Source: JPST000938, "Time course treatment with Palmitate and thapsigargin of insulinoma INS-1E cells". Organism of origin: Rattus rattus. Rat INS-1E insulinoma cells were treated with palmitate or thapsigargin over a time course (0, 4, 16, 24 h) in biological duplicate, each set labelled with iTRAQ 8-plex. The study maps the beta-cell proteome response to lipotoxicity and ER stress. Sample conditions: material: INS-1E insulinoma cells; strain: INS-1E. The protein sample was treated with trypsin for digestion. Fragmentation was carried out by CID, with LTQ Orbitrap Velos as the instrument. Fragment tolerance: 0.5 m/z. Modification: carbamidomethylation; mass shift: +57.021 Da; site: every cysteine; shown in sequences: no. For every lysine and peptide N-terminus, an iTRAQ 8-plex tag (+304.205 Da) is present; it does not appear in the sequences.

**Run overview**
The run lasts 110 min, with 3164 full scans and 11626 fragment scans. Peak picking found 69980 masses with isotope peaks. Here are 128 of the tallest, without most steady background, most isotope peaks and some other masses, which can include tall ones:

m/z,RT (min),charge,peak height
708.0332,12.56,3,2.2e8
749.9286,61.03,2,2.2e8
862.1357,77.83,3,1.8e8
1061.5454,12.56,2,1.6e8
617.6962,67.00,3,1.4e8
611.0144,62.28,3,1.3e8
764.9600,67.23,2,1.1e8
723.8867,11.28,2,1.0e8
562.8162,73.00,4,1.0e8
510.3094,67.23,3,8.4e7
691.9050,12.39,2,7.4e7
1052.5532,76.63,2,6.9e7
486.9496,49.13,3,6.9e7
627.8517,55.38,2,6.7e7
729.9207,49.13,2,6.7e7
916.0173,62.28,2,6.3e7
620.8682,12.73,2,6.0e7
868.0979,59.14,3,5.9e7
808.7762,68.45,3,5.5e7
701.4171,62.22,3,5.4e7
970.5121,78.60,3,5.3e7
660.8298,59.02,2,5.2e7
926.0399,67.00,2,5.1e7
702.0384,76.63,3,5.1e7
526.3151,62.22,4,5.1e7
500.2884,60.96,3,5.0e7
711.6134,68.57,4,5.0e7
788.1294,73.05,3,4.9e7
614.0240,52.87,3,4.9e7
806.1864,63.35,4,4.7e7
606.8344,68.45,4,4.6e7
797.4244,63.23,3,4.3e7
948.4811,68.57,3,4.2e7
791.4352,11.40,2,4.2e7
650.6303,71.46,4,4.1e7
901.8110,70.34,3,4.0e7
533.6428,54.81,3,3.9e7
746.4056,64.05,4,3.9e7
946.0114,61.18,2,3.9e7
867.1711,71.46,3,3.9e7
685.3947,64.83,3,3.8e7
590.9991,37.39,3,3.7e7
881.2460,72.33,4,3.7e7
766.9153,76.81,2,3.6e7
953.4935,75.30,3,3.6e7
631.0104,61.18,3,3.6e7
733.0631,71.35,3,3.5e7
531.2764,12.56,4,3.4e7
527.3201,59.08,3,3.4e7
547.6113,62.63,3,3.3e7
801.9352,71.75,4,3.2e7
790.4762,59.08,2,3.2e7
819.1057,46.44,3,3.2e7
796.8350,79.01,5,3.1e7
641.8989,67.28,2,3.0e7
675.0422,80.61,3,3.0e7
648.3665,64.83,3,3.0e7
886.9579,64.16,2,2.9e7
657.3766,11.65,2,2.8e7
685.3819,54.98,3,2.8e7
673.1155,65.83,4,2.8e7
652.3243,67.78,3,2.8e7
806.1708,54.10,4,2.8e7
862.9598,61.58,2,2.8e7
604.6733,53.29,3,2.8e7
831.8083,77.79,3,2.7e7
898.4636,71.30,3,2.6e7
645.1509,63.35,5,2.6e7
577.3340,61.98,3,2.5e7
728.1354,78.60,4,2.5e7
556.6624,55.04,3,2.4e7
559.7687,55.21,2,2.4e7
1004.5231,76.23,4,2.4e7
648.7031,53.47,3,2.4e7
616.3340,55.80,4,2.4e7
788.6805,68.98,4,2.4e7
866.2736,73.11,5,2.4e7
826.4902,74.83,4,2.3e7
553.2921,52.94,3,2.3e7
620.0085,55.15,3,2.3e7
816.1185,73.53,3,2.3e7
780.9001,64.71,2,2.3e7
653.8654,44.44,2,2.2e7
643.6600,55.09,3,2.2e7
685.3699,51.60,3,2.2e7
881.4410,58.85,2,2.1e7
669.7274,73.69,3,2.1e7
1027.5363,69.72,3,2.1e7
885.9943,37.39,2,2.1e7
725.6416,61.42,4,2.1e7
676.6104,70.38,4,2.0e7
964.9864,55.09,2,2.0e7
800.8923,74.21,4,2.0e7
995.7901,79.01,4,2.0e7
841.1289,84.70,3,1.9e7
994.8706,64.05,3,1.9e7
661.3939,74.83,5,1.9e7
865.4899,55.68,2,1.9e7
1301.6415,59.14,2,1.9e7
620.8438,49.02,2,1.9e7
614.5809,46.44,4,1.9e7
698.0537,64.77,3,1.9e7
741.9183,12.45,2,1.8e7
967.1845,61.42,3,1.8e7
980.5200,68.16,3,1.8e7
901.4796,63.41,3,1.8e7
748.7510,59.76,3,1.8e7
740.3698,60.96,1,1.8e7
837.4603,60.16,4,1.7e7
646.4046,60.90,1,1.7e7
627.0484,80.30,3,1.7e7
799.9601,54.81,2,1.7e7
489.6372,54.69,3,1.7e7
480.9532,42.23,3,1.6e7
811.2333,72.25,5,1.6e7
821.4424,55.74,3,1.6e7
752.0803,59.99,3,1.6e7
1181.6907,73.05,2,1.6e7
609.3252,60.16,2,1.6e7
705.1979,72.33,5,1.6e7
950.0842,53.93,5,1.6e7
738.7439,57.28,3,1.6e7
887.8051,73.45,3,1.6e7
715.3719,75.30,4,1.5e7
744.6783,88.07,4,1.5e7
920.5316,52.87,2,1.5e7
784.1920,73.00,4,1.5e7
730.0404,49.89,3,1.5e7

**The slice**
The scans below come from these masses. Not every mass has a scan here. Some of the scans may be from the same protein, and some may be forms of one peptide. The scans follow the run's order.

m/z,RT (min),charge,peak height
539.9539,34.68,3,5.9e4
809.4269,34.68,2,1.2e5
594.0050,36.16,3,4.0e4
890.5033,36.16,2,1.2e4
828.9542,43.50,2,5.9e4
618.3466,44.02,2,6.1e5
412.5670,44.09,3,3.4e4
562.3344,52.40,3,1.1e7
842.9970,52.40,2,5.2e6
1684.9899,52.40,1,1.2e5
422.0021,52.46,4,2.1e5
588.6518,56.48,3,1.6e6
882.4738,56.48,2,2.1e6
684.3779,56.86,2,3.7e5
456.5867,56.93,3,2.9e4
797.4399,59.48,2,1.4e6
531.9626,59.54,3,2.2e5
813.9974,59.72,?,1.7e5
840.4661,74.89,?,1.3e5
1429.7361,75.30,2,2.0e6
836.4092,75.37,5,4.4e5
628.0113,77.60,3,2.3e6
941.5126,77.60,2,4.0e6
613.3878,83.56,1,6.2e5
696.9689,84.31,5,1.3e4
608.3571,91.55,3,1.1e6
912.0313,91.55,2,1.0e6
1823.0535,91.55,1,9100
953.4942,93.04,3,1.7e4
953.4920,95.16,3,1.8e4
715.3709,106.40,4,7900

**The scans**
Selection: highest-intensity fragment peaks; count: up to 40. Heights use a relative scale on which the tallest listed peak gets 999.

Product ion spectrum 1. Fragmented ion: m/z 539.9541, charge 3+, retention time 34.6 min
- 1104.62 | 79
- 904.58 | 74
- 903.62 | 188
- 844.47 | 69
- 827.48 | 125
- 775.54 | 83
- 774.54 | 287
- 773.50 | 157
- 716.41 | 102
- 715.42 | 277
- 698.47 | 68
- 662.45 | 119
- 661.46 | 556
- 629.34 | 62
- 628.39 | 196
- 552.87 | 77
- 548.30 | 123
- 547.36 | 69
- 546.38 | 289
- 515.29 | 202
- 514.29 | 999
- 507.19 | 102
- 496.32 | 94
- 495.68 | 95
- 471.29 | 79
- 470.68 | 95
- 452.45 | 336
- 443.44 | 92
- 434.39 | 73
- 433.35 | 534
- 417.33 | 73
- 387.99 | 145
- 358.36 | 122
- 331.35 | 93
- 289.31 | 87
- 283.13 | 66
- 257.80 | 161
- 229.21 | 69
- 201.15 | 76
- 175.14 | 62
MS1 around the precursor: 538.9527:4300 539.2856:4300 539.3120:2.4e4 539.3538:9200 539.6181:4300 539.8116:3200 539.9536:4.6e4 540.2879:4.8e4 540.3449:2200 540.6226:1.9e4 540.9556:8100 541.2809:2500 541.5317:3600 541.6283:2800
Identified fragments: y(1) = 175.14, y(4) 2+ = 257.80, y(2) = 289.31, b(3) 2+ = 331.35, y(6) 2+ = 358.36, b(4) 2+ = 387.99, y(3) = 417.33, b(1) = 433.35, b(1) iso1 = 434.39, b(5)-H2O 2+ = 443.44, b(5) 2+ = 452.45, b(6) 2+ = 495.68, y(4) = 514.29, y(4) iso1 = 515.29, b(2) = 546.38, b(2) iso1 = 547.36, b(7) 2+ = 552.87, y(5) = 628.39, y(5) iso1 = 629.34, b(3) = 661.46, b(3) iso1 = 662.45, y(6)-NH3 = 698.47, y(6) = 715.42, y(6) iso1 = 716.41, b(4) = 774.54, b(4) iso1 = 775.54, y(7)-NH3 = 827.48, y(7) = 844.47, b(5) = 903.62, b(5) iso1 = 904.58, b(7) = 1104.62
Ranked matches:
  QIDLESNPQNR (confidence 99%)

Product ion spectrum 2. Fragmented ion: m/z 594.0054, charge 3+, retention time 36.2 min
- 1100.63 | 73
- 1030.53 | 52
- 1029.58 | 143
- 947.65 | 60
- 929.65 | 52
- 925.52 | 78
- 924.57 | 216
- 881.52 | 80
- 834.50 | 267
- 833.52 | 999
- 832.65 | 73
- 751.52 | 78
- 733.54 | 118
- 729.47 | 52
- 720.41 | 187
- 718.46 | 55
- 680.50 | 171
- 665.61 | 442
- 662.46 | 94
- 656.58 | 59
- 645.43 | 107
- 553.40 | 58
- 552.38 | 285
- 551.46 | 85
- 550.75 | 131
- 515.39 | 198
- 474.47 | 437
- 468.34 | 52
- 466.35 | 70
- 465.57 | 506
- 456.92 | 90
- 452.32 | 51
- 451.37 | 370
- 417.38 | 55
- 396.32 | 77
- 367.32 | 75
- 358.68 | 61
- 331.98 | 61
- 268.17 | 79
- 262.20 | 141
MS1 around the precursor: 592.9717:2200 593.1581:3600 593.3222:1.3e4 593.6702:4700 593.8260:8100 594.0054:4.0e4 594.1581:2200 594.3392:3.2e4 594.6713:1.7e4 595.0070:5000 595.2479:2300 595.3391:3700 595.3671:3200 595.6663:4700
Identified fragments: y(1) = 451.37, y(1) iso1 = 452.32, b(6)-H2O 2+ = 456.92, b(6) 2+ or y(6)-H2O 2+ = 465.57, y(6) 2+ = 474.47, b(7) 2+ = 515.39, b(8) 2+ = 550.75, y(2) = 552.38, y(2) iso1 = 553.40, b(10)-H2O 2+ = 656.58, y(3)-H2O = 662.46, b(10) 2+ = 665.61, y(3) = 680.50, b(4) = 720.41, y(4)-H2O = 733.54, y(4) = 751.52, y(5)-H2O = 832.65, b(5) = 833.52, b(5) iso1 = 834.50, y(6)-H2O = 929.65, y(6) = 947.65, b(7) = 1029.58, b(7) iso1 = 1030.53, b(8) = 1100.63
Ranked matches:
  NGEDIPVAQTK (confidence 99%)

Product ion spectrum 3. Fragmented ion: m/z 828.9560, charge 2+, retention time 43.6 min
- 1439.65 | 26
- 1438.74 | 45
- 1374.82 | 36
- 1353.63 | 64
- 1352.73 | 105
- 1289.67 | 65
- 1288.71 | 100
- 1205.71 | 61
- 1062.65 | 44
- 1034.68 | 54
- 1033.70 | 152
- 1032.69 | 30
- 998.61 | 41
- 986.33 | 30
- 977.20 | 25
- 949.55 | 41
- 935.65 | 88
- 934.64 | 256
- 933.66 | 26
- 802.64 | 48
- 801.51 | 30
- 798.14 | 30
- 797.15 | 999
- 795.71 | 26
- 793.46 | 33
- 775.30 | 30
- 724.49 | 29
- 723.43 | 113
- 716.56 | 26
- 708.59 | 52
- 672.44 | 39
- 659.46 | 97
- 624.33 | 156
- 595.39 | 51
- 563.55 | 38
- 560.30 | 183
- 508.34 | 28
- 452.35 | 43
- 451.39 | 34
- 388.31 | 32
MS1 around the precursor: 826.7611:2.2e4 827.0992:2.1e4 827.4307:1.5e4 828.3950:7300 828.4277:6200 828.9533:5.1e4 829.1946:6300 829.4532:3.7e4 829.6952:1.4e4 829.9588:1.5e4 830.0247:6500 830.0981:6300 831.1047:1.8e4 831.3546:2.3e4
Identified fragments: y(1) = 451.39, b(1) = 452.35, y(2) = 508.34, y(3) = 595.39, b(3) = 624.33, y(4) = 708.59, b(4) = 723.43, b(4) iso1 = 724.49, y(6) = 934.64, y(6) iso1 = 935.65, b(6) = 949.55, y(7) = 1033.70, b(7) = 1062.65, y(9) = 1205.71
Ranked matches:
  M[+15.9949]GDVPEISGK (confidence 99%)

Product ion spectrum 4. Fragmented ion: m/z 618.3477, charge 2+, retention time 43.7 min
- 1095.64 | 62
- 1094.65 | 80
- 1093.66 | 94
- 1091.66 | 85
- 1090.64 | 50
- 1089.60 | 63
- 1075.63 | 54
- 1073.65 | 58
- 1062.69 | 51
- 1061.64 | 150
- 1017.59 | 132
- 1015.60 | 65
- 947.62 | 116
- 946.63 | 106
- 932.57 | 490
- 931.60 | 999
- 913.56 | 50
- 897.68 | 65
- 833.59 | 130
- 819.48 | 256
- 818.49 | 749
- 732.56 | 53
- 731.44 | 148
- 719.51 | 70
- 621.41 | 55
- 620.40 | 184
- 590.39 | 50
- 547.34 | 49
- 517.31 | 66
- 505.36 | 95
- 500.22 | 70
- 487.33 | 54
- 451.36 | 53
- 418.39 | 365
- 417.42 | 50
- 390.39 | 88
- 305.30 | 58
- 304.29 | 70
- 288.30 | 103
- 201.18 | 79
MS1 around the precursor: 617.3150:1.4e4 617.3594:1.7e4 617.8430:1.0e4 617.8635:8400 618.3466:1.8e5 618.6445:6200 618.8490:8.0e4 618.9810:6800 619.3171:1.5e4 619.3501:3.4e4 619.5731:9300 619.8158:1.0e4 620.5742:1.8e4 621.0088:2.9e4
Identified fragments: y(2) = 304.29, a(1) = 390.39, b(1) = 418.39, b(2)-H2O = 487.33, y(4)-NH3 = 500.22, b(2) = 505.36, y(4) = 517.31, b(3) = 620.40, b(3) iso1 = 621.41, b(4) = 719.51, y(6) = 731.44, y(6) iso1 = 732.56, y(7) = 818.49, y(7) iso1 = 819.48, b(5) = 833.59, b(7) = 1061.64, b(7) iso1 = 1062.69
Ranked matches:
  LSDVNVER (confidence 99%)

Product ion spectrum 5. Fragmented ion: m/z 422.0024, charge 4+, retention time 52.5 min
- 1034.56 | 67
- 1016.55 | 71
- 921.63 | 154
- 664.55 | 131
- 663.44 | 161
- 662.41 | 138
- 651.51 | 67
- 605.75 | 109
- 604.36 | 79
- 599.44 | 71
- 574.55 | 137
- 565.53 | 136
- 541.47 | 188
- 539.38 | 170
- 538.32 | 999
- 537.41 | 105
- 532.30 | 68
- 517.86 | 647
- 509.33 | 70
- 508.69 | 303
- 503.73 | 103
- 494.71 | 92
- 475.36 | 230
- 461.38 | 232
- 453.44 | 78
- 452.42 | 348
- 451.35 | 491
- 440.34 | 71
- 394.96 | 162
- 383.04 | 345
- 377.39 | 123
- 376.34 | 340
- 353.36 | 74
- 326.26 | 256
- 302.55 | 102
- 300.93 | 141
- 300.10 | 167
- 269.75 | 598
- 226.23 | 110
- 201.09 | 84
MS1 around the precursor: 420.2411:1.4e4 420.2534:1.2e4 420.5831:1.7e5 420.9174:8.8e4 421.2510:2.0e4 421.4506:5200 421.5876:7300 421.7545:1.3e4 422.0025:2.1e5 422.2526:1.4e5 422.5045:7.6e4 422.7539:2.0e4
Identified fragments: y(1) 2+ = 226.23, y(2) 2+ = 269.75, y(3) 2+ = 326.26, b(4) 2+ = 353.36, b(1) = 376.34, b(1) iso1 = 377.39, y(4) 2+ = 383.04, b(5)-H2O 2+ = 394.96, y(5) 2+ = 440.34, y(1) = 451.35, b(6) 2+ = 461.38, b(2) = 475.36, b(7)-H2O 2+ = 508.69, b(7) 2+ = 517.86, y(7)-H2O 2+ = 532.30, y(2) = 538.32, y(2) iso1 = 539.38, y(7) 2+ = 541.47, b(8)-H2O 2+ = 565.53, b(8) 2+ = 574.55, b(3) = 604.36, y(8) 2+ = 605.75, y(3) = 651.51, b(6) = 921.63, b(7)-H2O = 1016.55, b(7) = 1034.56
Ranked matches:
  AVETTDIISK (confidence 99%)

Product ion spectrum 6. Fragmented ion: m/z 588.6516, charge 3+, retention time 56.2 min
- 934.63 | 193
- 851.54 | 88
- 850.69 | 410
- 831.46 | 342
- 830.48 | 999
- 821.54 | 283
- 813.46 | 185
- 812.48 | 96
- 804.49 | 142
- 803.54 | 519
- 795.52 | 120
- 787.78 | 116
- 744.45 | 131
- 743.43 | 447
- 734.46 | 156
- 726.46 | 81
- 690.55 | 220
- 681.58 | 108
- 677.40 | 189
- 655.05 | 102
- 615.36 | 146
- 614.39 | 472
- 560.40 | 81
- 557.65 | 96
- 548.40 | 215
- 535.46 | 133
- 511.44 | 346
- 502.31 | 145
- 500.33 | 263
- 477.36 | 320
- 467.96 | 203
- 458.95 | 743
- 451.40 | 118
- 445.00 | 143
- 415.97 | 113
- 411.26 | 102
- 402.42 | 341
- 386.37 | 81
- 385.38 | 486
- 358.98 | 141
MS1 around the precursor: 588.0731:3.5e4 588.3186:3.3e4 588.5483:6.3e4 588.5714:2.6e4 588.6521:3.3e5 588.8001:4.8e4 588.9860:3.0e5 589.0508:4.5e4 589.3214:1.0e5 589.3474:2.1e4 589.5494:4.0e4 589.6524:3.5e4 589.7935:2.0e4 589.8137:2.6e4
Identified fragments: y(3) = 385.38, y(3) iso1 = 386.37, y(7) 2+ = 415.97, b(7)-H2O 2+ = 458.95, b(7) 2+ = 467.96, b(2) = 477.36, y(4) = 500.33, b(8)-H2O 2+ = 502.31, b(8) 2+ = 511.44, y(10)-H2O 2+ = 535.46, a(3) = 548.40, y(5) = 614.39, y(5) iso1 = 615.36, b(4) = 677.40, b(11)-H2O 2+ = 681.58, b(11) 2+ = 690.55, b(5) = 734.46, y(6) = 743.43, y(6) iso1 = 744.45, b(13) 2+ = 795.52, b(6)-H2O = 803.54, b(6)-H2O iso1 = 804.49, y(7)-H2O = 812.48, y(7)-NH3 = 813.46, b(6) = 821.54, y(7) = 830.48, y(7) iso1 = 831.46, b(7) = 934.63
Ranked matches:
  TAVTGSLSENDPLR (confidence 99%)

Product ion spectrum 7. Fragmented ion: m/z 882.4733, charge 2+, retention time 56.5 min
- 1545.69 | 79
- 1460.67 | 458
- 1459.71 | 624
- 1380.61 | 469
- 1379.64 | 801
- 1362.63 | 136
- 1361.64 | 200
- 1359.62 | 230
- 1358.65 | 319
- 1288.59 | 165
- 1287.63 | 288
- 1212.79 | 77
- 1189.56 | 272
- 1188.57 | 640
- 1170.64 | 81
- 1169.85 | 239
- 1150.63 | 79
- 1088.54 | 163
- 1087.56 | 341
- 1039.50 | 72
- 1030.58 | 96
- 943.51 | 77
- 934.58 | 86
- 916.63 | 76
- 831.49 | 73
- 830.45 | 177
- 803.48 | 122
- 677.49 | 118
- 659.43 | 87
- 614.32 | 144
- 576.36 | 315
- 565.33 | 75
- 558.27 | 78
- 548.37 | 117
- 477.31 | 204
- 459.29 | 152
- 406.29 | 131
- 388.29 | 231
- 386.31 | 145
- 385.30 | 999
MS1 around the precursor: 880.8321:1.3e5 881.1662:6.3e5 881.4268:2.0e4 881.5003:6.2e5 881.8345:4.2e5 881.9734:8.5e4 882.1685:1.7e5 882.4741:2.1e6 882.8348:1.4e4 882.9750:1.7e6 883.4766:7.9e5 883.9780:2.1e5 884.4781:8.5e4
Same neutral mass as scan 6, in a different charge state and at about the same time. The peaks in common include that scan's b(2), b(4), b(7), y(3), y(5) and y(7).
Identified fragments: y(3) = 385.30, y(3) iso1 = 386.31, b(1) = 406.29, b(2)-H2O = 459.29, b(2) = 477.31, a(3) = 548.37, b(3)-H2O = 558.27, b(3) = 576.36, y(5) = 614.32, b(4)-H2O = 659.43, b(4) = 677.49, b(6)-H2O = 803.48, y(7) = 830.45, y(7) iso1 = 831.49, b(7)-H2O = 916.63, b(7) = 934.58, y(8) = 943.51, y(9) = 1030.58, y(10) = 1087.56, y(10) iso1 = 1088.54, b(9) = 1150.63, y(11) = 1188.57, y(11) iso1 = 1189.56, y(12) = 1287.63, y(12) iso1 = 1288.59, y(13) = 1358.65, y(13) iso1 = 1359.62, b(11)-H2O = 1361.64, b(11) = 1379.64, b(11) iso1 = 1380.61, b(12)-NH3 = 1459.71, b(12)-NH3 iso1 = 1460.67
Ranked matches:
  TAVTGSLSENDPLR (confidence 99%)

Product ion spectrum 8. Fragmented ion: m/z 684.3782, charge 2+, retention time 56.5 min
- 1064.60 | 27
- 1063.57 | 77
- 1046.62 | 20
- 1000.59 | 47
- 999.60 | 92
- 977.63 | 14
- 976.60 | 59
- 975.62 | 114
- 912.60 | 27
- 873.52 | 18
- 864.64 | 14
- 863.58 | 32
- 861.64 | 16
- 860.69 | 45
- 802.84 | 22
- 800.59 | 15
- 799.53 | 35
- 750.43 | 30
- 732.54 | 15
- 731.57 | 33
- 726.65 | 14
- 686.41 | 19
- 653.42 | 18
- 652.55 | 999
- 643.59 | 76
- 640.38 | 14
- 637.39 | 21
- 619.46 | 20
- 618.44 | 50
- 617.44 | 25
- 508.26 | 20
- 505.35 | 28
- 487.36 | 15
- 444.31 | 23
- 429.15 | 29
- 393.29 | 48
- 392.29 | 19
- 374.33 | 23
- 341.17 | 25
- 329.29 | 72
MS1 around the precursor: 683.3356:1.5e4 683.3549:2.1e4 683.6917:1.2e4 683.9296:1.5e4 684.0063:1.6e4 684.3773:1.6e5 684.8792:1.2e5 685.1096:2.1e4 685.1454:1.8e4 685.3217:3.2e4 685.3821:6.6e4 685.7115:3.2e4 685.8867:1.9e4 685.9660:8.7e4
Identified fragments: b(1) = 392.29, y(3) = 393.29, b(2)-H2O = 487.36, b(2) = 505.35, b(3) = 618.44, y(5) = 637.39, b(4) = 731.57, y(6) = 750.43, b(5) = 860.69, b(5) iso1 = 861.64, y(7) = 863.58, y(7) iso1 = 864.64, b(6) = 975.62, b(7) = 1046.62
Ranked matches:
  SLLLEDAM[+15.9949]R (confidence 99%)

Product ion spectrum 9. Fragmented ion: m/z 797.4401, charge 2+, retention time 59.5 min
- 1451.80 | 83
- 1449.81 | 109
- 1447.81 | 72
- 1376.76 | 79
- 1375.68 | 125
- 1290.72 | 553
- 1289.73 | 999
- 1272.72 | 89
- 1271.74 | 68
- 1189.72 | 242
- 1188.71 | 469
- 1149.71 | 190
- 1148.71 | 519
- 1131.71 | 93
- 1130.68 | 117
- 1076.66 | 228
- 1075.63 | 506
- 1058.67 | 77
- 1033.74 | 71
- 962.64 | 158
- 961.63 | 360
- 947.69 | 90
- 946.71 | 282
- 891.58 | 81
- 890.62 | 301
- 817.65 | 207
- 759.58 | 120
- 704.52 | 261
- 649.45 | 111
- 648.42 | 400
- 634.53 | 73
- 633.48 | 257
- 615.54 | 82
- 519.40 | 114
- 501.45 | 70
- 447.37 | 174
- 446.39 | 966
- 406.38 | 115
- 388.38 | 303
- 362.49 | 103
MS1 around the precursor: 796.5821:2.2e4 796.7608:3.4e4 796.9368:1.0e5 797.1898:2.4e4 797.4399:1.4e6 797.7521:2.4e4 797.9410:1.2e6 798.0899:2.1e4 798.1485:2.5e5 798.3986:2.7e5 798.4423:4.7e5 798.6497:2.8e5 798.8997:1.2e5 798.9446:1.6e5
Identified fragments: b(1) = 406.38, y(4) = 446.39, y(4) iso1 = 447.37, b(2)-H2O = 501.45, b(2) = 519.40, b(3)-H2O = 615.54, b(3) = 633.48, b(3) iso1 = 634.53, y(6) = 648.42, y(6) iso1 = 649.45, b(4) = 704.52, b(5) = 817.65, y(8) = 890.62, y(8) iso1 = 891.58, b(6) = 946.71, b(6) iso1 = 947.69, y(9) = 961.63, y(9) iso1 = 962.64, b(7) = 1033.74, y(10)-NH3 = 1058.67, y(10) = 1075.63, y(10) iso1 = 1076.66, b(8)-H2O = 1130.68, b(8) = 1148.71, b(8) iso1 = 1149.71, y(11) = 1188.71, y(11) iso1 = 1189.72
Ranked matches:
  TLNALESDSLAR (confidence 99%)

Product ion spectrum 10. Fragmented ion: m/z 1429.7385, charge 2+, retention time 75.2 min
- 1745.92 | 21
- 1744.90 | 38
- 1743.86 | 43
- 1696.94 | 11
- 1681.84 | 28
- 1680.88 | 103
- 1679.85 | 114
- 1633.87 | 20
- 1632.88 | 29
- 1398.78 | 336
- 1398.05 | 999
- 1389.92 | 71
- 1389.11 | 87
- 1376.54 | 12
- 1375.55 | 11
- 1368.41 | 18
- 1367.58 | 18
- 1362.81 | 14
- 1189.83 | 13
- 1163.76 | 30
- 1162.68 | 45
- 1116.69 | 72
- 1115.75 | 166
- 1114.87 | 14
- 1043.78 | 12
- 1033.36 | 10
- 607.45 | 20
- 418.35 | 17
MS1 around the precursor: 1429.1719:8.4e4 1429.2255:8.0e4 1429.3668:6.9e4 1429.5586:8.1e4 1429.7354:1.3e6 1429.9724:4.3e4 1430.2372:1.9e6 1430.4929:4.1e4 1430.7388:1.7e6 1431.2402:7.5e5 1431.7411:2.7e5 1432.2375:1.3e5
Identified fragments: b(1) = 418.35, y(5) = 607.45, b(7) = 1115.75, b(7) iso1 = 1116.69, y(10) = 1162.68, y(10) iso1 = 1163.76, y(12) = 1362.81, b(12)-NH3 = 1679.85, b(12)-NH3 iso1 = 1680.88, b(12) = 1696.94, y(15) = 1743.86, y(15) iso1 = 1744.90
Ranked matches:
  LPSERLDFSM[+15.9949]AEALNQEFLATR (confidence 60%)
  other (confidence 40%)

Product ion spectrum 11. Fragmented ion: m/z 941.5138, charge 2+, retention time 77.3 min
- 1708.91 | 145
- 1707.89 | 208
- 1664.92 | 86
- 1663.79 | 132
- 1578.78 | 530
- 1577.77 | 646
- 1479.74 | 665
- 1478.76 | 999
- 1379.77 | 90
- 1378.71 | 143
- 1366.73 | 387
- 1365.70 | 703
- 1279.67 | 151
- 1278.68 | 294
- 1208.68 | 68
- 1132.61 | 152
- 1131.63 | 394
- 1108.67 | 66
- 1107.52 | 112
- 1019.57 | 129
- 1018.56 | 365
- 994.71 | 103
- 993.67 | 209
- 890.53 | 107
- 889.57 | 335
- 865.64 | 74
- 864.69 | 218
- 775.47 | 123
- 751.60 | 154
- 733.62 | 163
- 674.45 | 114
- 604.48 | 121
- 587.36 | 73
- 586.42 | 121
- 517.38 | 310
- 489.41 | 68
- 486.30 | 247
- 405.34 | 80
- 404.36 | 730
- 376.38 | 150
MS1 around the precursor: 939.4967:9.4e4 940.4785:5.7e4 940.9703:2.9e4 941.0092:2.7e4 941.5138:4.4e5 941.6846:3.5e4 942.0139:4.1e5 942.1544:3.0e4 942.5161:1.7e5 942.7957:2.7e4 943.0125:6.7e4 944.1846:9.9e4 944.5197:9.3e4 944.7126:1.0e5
Identified fragments: a(1) = 376.38, b(1) = 404.36, b(1) iso1 = 405.34, y(4) = 486.30, a(2) = 489.41, b(2) = 517.38, b(3)-H2O = 586.42, y(5) = 587.36, b(3) = 604.48, y(6) = 674.45, b(4)-H2O = 733.62, b(4) = 751.60, y(7) = 775.47, b(5) = 864.69, b(5) iso1 = 865.64, y(8) = 889.57, y(8) iso1 = 890.53, b(6) = 993.67, b(6) iso1 = 994.71, y(9) = 1018.56, y(9) iso1 = 1019.57, y(10) = 1131.63, y(10) iso1 = 1132.61, b(8) = 1208.68, y(11) = 1278.68, y(11) iso1 = 1279.67, y(12) = 1365.70, y(12) iso1 = 1366.73, b(10)-H2O = 1378.71, y(13) = 1478.76, y(13) iso1 = 1479.74, b(13) = 1707.89, b(13) iso1 = 1708.91
Ranked matches:
  VISFIENTSTPVDR (confidence 99%)

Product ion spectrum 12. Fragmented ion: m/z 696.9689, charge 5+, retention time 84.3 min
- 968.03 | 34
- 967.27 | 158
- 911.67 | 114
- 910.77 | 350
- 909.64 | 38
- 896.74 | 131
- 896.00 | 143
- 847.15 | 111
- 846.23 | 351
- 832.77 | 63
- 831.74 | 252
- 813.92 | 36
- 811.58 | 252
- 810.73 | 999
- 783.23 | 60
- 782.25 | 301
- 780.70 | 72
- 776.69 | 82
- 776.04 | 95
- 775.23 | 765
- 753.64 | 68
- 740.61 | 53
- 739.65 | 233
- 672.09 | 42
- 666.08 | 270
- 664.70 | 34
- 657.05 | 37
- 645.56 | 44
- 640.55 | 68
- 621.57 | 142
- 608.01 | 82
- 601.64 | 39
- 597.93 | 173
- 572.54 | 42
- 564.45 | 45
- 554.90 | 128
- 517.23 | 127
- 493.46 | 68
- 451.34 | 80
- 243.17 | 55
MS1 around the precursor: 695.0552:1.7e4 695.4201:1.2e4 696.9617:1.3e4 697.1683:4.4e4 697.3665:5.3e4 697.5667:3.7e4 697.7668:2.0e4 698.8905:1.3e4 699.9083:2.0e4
Identified fragments: y(16) 3+ = 564.45, y(10) 2+ = 572.54, y(11) 2+ = 608.01, b(8) 2+ = 666.08, y(12) 2+ = 672.09, b(9) 2+ = 739.65, y(13) 2+ = 753.64, b(10) 2+ = 775.23, y(14) 2+ = 782.25, y(15) 2+ = 810.73, b(11) 2+ or b(4) = 831.74, y(16) 2+ = 846.23, b(12) 2+ = 896.00, y(17) 2+ = 910.77, y(18) 2+ = 967.27
Ranked matches:
  QLRELEEQFALEAGGYQAGAARLEEELR (confidence 90%)

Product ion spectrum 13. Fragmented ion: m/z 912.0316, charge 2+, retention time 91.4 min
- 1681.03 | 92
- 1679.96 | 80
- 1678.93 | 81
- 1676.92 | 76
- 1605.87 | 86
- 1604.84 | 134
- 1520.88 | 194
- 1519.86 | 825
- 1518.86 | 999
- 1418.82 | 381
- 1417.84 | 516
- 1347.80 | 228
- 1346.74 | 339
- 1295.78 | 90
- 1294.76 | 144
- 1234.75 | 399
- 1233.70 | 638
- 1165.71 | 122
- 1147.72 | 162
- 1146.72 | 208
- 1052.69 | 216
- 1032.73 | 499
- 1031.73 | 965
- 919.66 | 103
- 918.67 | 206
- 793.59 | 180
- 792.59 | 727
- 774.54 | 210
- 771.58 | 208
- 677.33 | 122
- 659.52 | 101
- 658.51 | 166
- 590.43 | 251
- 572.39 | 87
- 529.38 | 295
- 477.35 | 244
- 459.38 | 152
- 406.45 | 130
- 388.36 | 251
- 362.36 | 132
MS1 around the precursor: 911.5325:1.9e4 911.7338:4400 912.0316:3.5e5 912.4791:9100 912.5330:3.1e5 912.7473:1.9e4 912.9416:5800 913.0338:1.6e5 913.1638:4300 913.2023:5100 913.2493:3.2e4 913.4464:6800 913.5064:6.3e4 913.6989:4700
Identified fragments: b(1) = 406.45, b(2)-H2O = 459.38, b(2) = 477.35, y(4) = 529.38, b(3)-H2O = 572.39, b(3) = 590.43, y(5) = 658.51, y(6) = 771.58, b(5)-H2O = 774.54, b(5) = 792.59, b(5) iso1 = 793.59, y(7) = 918.67, y(7) iso1 = 919.66, y(8) = 1031.73, y(8) iso1 = 1032.73, b(7) = 1052.69, y(9) = 1146.72, b(8) = 1165.71, y(10) = 1233.70, y(10) iso1 = 1234.75, b(9) = 1294.76, b(9) iso1 = 1295.78, y(11) = 1346.74, y(11) iso1 = 1347.80, y(12) = 1417.84, y(12) iso1 = 1418.82, b(11)-NH3 = 1518.86, b(11)-NH3 iso1 = 1519.86
Ranked matches:
  TALSDLFLEQLLR (confidence 99%)

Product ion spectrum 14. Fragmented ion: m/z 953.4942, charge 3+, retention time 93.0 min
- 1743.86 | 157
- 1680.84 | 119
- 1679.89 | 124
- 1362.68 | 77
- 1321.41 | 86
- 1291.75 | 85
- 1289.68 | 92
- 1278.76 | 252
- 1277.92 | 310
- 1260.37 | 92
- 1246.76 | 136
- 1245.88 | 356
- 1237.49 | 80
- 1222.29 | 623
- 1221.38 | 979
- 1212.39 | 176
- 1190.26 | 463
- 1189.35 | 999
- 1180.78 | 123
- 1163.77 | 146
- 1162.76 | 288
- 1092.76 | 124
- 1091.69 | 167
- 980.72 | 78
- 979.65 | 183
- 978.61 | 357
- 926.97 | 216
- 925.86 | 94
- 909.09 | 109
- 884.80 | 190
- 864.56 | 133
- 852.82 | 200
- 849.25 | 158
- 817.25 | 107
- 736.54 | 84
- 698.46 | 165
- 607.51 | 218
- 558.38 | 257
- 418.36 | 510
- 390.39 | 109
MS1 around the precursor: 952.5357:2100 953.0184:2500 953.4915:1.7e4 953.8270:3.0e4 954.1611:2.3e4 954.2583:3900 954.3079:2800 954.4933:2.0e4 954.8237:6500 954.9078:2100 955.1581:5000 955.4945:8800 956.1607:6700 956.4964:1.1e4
Identified fragments: a(1) = 390.39, b(1) = 418.36, b(7) 2+ = 558.38, y(5) = 607.51, y(6) = 736.54, b(12) 2+ = 849.25, y(7) = 864.56, b(13) 2+ = 884.80, y(8) = 978.61, y(8) iso1 = 979.65, y(9) = 1091.69, y(9) iso1 = 1092.76, y(10) = 1162.76, y(10) iso1 = 1163.77, y(21)-H2O 2+ = 1212.39, y(21) 2+ = 1221.38, y(11) = 1291.75, y(12) = 1362.68, b(12)-NH3 = 1679.89, b(12)-NH3 iso1 = 1680.84, y(15) = 1743.86
Ranked matches:
  LPSERLDFSM[+15.9949]AEALNQEFLATR (confidence 90%)

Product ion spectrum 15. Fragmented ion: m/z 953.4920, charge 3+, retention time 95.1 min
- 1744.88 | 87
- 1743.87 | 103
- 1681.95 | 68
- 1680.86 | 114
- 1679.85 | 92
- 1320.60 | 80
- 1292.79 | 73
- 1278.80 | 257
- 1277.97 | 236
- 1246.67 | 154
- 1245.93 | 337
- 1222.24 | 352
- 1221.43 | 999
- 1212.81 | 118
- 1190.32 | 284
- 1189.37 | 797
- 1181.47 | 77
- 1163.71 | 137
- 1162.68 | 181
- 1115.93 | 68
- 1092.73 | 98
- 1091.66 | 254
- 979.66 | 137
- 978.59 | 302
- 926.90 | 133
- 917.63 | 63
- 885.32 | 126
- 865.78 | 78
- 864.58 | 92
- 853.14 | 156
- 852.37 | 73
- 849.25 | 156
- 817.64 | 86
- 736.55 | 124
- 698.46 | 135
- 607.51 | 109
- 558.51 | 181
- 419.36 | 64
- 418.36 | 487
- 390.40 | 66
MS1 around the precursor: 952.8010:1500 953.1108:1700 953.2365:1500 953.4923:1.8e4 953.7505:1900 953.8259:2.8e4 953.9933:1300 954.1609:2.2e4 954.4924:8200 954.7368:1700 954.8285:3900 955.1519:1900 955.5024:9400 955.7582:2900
The same precursor as scan 14, but 2 min later. Recurring here: scan 14's y(5), y(6), y(7), y(8), y(9), y(10), y(15) and y(21) 2+.
Identified fragments: a(1) = 390.40, b(1) = 418.36, b(1) iso1 = 419.36, b(7) 2+ = 558.51, y(5) = 607.51, y(6) = 736.55, b(12) 2+ = 849.25, y(7) = 864.58, y(8) = 978.59, y(8) iso1 = 979.66, y(9) = 1091.66, y(9) iso1 = 1092.73, y(10) = 1162.68, y(10) iso1 = 1163.71, y(21) 2+ = 1221.43, b(12)-NH3 = 1679.85, b(12)-NH3 iso1 = 1680.86, y(15) = 1743.87, y(15) iso1 = 1744.88
Ranked matches:
  LPSERLDFSM[+15.9949]AEALNQEFLATR (confidence 90%)

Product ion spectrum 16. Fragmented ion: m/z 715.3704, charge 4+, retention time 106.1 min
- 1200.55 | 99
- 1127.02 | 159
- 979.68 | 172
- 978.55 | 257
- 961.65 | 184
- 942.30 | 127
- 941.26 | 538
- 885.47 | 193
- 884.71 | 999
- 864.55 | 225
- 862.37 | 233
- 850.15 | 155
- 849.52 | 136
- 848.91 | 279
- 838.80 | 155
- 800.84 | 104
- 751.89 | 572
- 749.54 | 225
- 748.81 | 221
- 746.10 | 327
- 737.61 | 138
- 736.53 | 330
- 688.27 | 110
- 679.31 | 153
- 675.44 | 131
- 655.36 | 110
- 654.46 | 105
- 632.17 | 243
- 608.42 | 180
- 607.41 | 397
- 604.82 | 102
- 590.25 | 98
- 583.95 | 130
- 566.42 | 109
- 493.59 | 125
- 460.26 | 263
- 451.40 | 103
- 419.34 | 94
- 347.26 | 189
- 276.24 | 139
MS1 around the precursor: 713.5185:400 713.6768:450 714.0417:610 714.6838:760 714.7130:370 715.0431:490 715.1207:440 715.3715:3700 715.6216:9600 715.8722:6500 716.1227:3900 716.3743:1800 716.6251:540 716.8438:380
The same neutral mass as scan 15, at another charge, but 11 min later. Shared peaks include that scan's b(12) 2+, y(5), y(6), y(7) and y(8).
Identified fragments: y(2) = 276.24, y(3) = 347.26, y(4) = 460.26, y(5) = 607.41, y(5) iso1 = 608.42, b(8) 2+ = 632.17, b(9) 2+ = 675.44, y(6) = 736.53, y(6) iso1 = 737.61, b(12) 2+ = 848.91, y(7) = 864.55, b(13) 2+ = 884.71, b(14) 2+ = 941.26, y(8) = 978.55, y(8) iso1 = 979.68, b(17) 2+ = 1127.02, b(18) 2+ = 1200.55
Ranked matches:
  LPSERLDFSM[+15.9949]AEALNQEFLATR (confidence 99%)

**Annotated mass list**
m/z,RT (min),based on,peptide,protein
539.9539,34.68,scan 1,QIDLESNPQNR,Helz
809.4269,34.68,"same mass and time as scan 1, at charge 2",QIDLESNPQNR,Helz
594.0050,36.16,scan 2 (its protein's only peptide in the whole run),NGEDIPVAQTK,Ptprk (rests on one peptide)
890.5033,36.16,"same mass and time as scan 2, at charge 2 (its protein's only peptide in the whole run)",NGEDIPVAQTK,Ptprk (rests on one peptide)
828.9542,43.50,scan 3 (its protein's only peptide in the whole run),M[+15.9949]GDVPEISGK,Ubp1 (rests on one peptide)
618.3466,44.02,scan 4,LSDVNVER,Helz
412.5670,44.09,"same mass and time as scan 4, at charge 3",LSDVNVER,Helz
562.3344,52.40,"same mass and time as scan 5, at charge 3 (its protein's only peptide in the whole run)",AVETTDIISK,Pgam5 (rests on one peptide)
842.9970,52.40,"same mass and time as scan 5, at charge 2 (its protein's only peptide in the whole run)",AVETTDIISK,Pgam5 (rests on one peptide)
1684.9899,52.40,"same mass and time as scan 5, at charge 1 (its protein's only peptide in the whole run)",AVETTDIISK,Pgam5 (rests on one peptide)
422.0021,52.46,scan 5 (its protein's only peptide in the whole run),AVETTDIISK,Pgam5 (rests on one peptide)
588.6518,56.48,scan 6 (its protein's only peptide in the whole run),TAVTGSLSENDPLR,Ngdn (rests on one peptide)
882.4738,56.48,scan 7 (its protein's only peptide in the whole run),TAVTGSLSENDPLR,Ngdn (rests on one peptide)
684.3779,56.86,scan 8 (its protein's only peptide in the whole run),SLLLEDAM[+15.9949]R,Bicral (rests on one peptide)
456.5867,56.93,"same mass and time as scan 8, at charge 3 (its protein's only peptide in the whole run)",SLLLEDAM[+15.9949]R,Bicral (rests on one peptide)
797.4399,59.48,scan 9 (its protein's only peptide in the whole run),TLNALESDSLAR,RCG55996 (A6IAZ6) (rests on one peptide)
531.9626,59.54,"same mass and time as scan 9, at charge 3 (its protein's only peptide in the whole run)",TLNALESDSLAR,RCG55996 (A6IAZ6) (rests on one peptide)
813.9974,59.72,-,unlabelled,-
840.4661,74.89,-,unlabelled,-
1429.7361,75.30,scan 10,LPSERLDFSM[+15.9949]AEALNQEFLATR (uncertain),"Prph, if the peptide is right"
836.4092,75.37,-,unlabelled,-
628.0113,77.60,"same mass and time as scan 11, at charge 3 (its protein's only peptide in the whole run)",VISFIENTSTPVDR,Tbc1d23 (rests on one peptide)
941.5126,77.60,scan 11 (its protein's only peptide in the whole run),VISFIENTSTPVDR,Tbc1d23 (rests on one peptide)
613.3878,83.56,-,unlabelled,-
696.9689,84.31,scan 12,QLRELEEQFALEAGGYQAGAARLEEELR,Prph
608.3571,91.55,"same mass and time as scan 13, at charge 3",TALSDLFLEQLLR,Mpp1
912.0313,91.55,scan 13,TALSDLFLEQLLR,Mpp1
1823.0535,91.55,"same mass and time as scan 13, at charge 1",TALSDLFLEQLLR,Mpp1
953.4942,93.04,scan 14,LPSERLDFSM[+15.9949]AEALNQEFLATR,Prph
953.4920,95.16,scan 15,LPSERLDFSM[+15.9949]AEALNQEFLATR,Prph
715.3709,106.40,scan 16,LPSERLDFSM[+15.9949]AEALNQEFLATR,Prph

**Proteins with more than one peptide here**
- Scans 1 and 4: 2 peptides of Helicase with zinc finger (Helz, A0A8I6AMR5, Rattus norvegicus). These scans cover residues 989-996 and 1323-1333 of its 1980 residues.
- Scans 12, 14, 15 and 16: 2 peptides of Peripherin (Prph, P21807, Rattus norvegicus). These scans cover residues 70-91 and 336-363 of its 468 residues. Scan 10 may belong here too.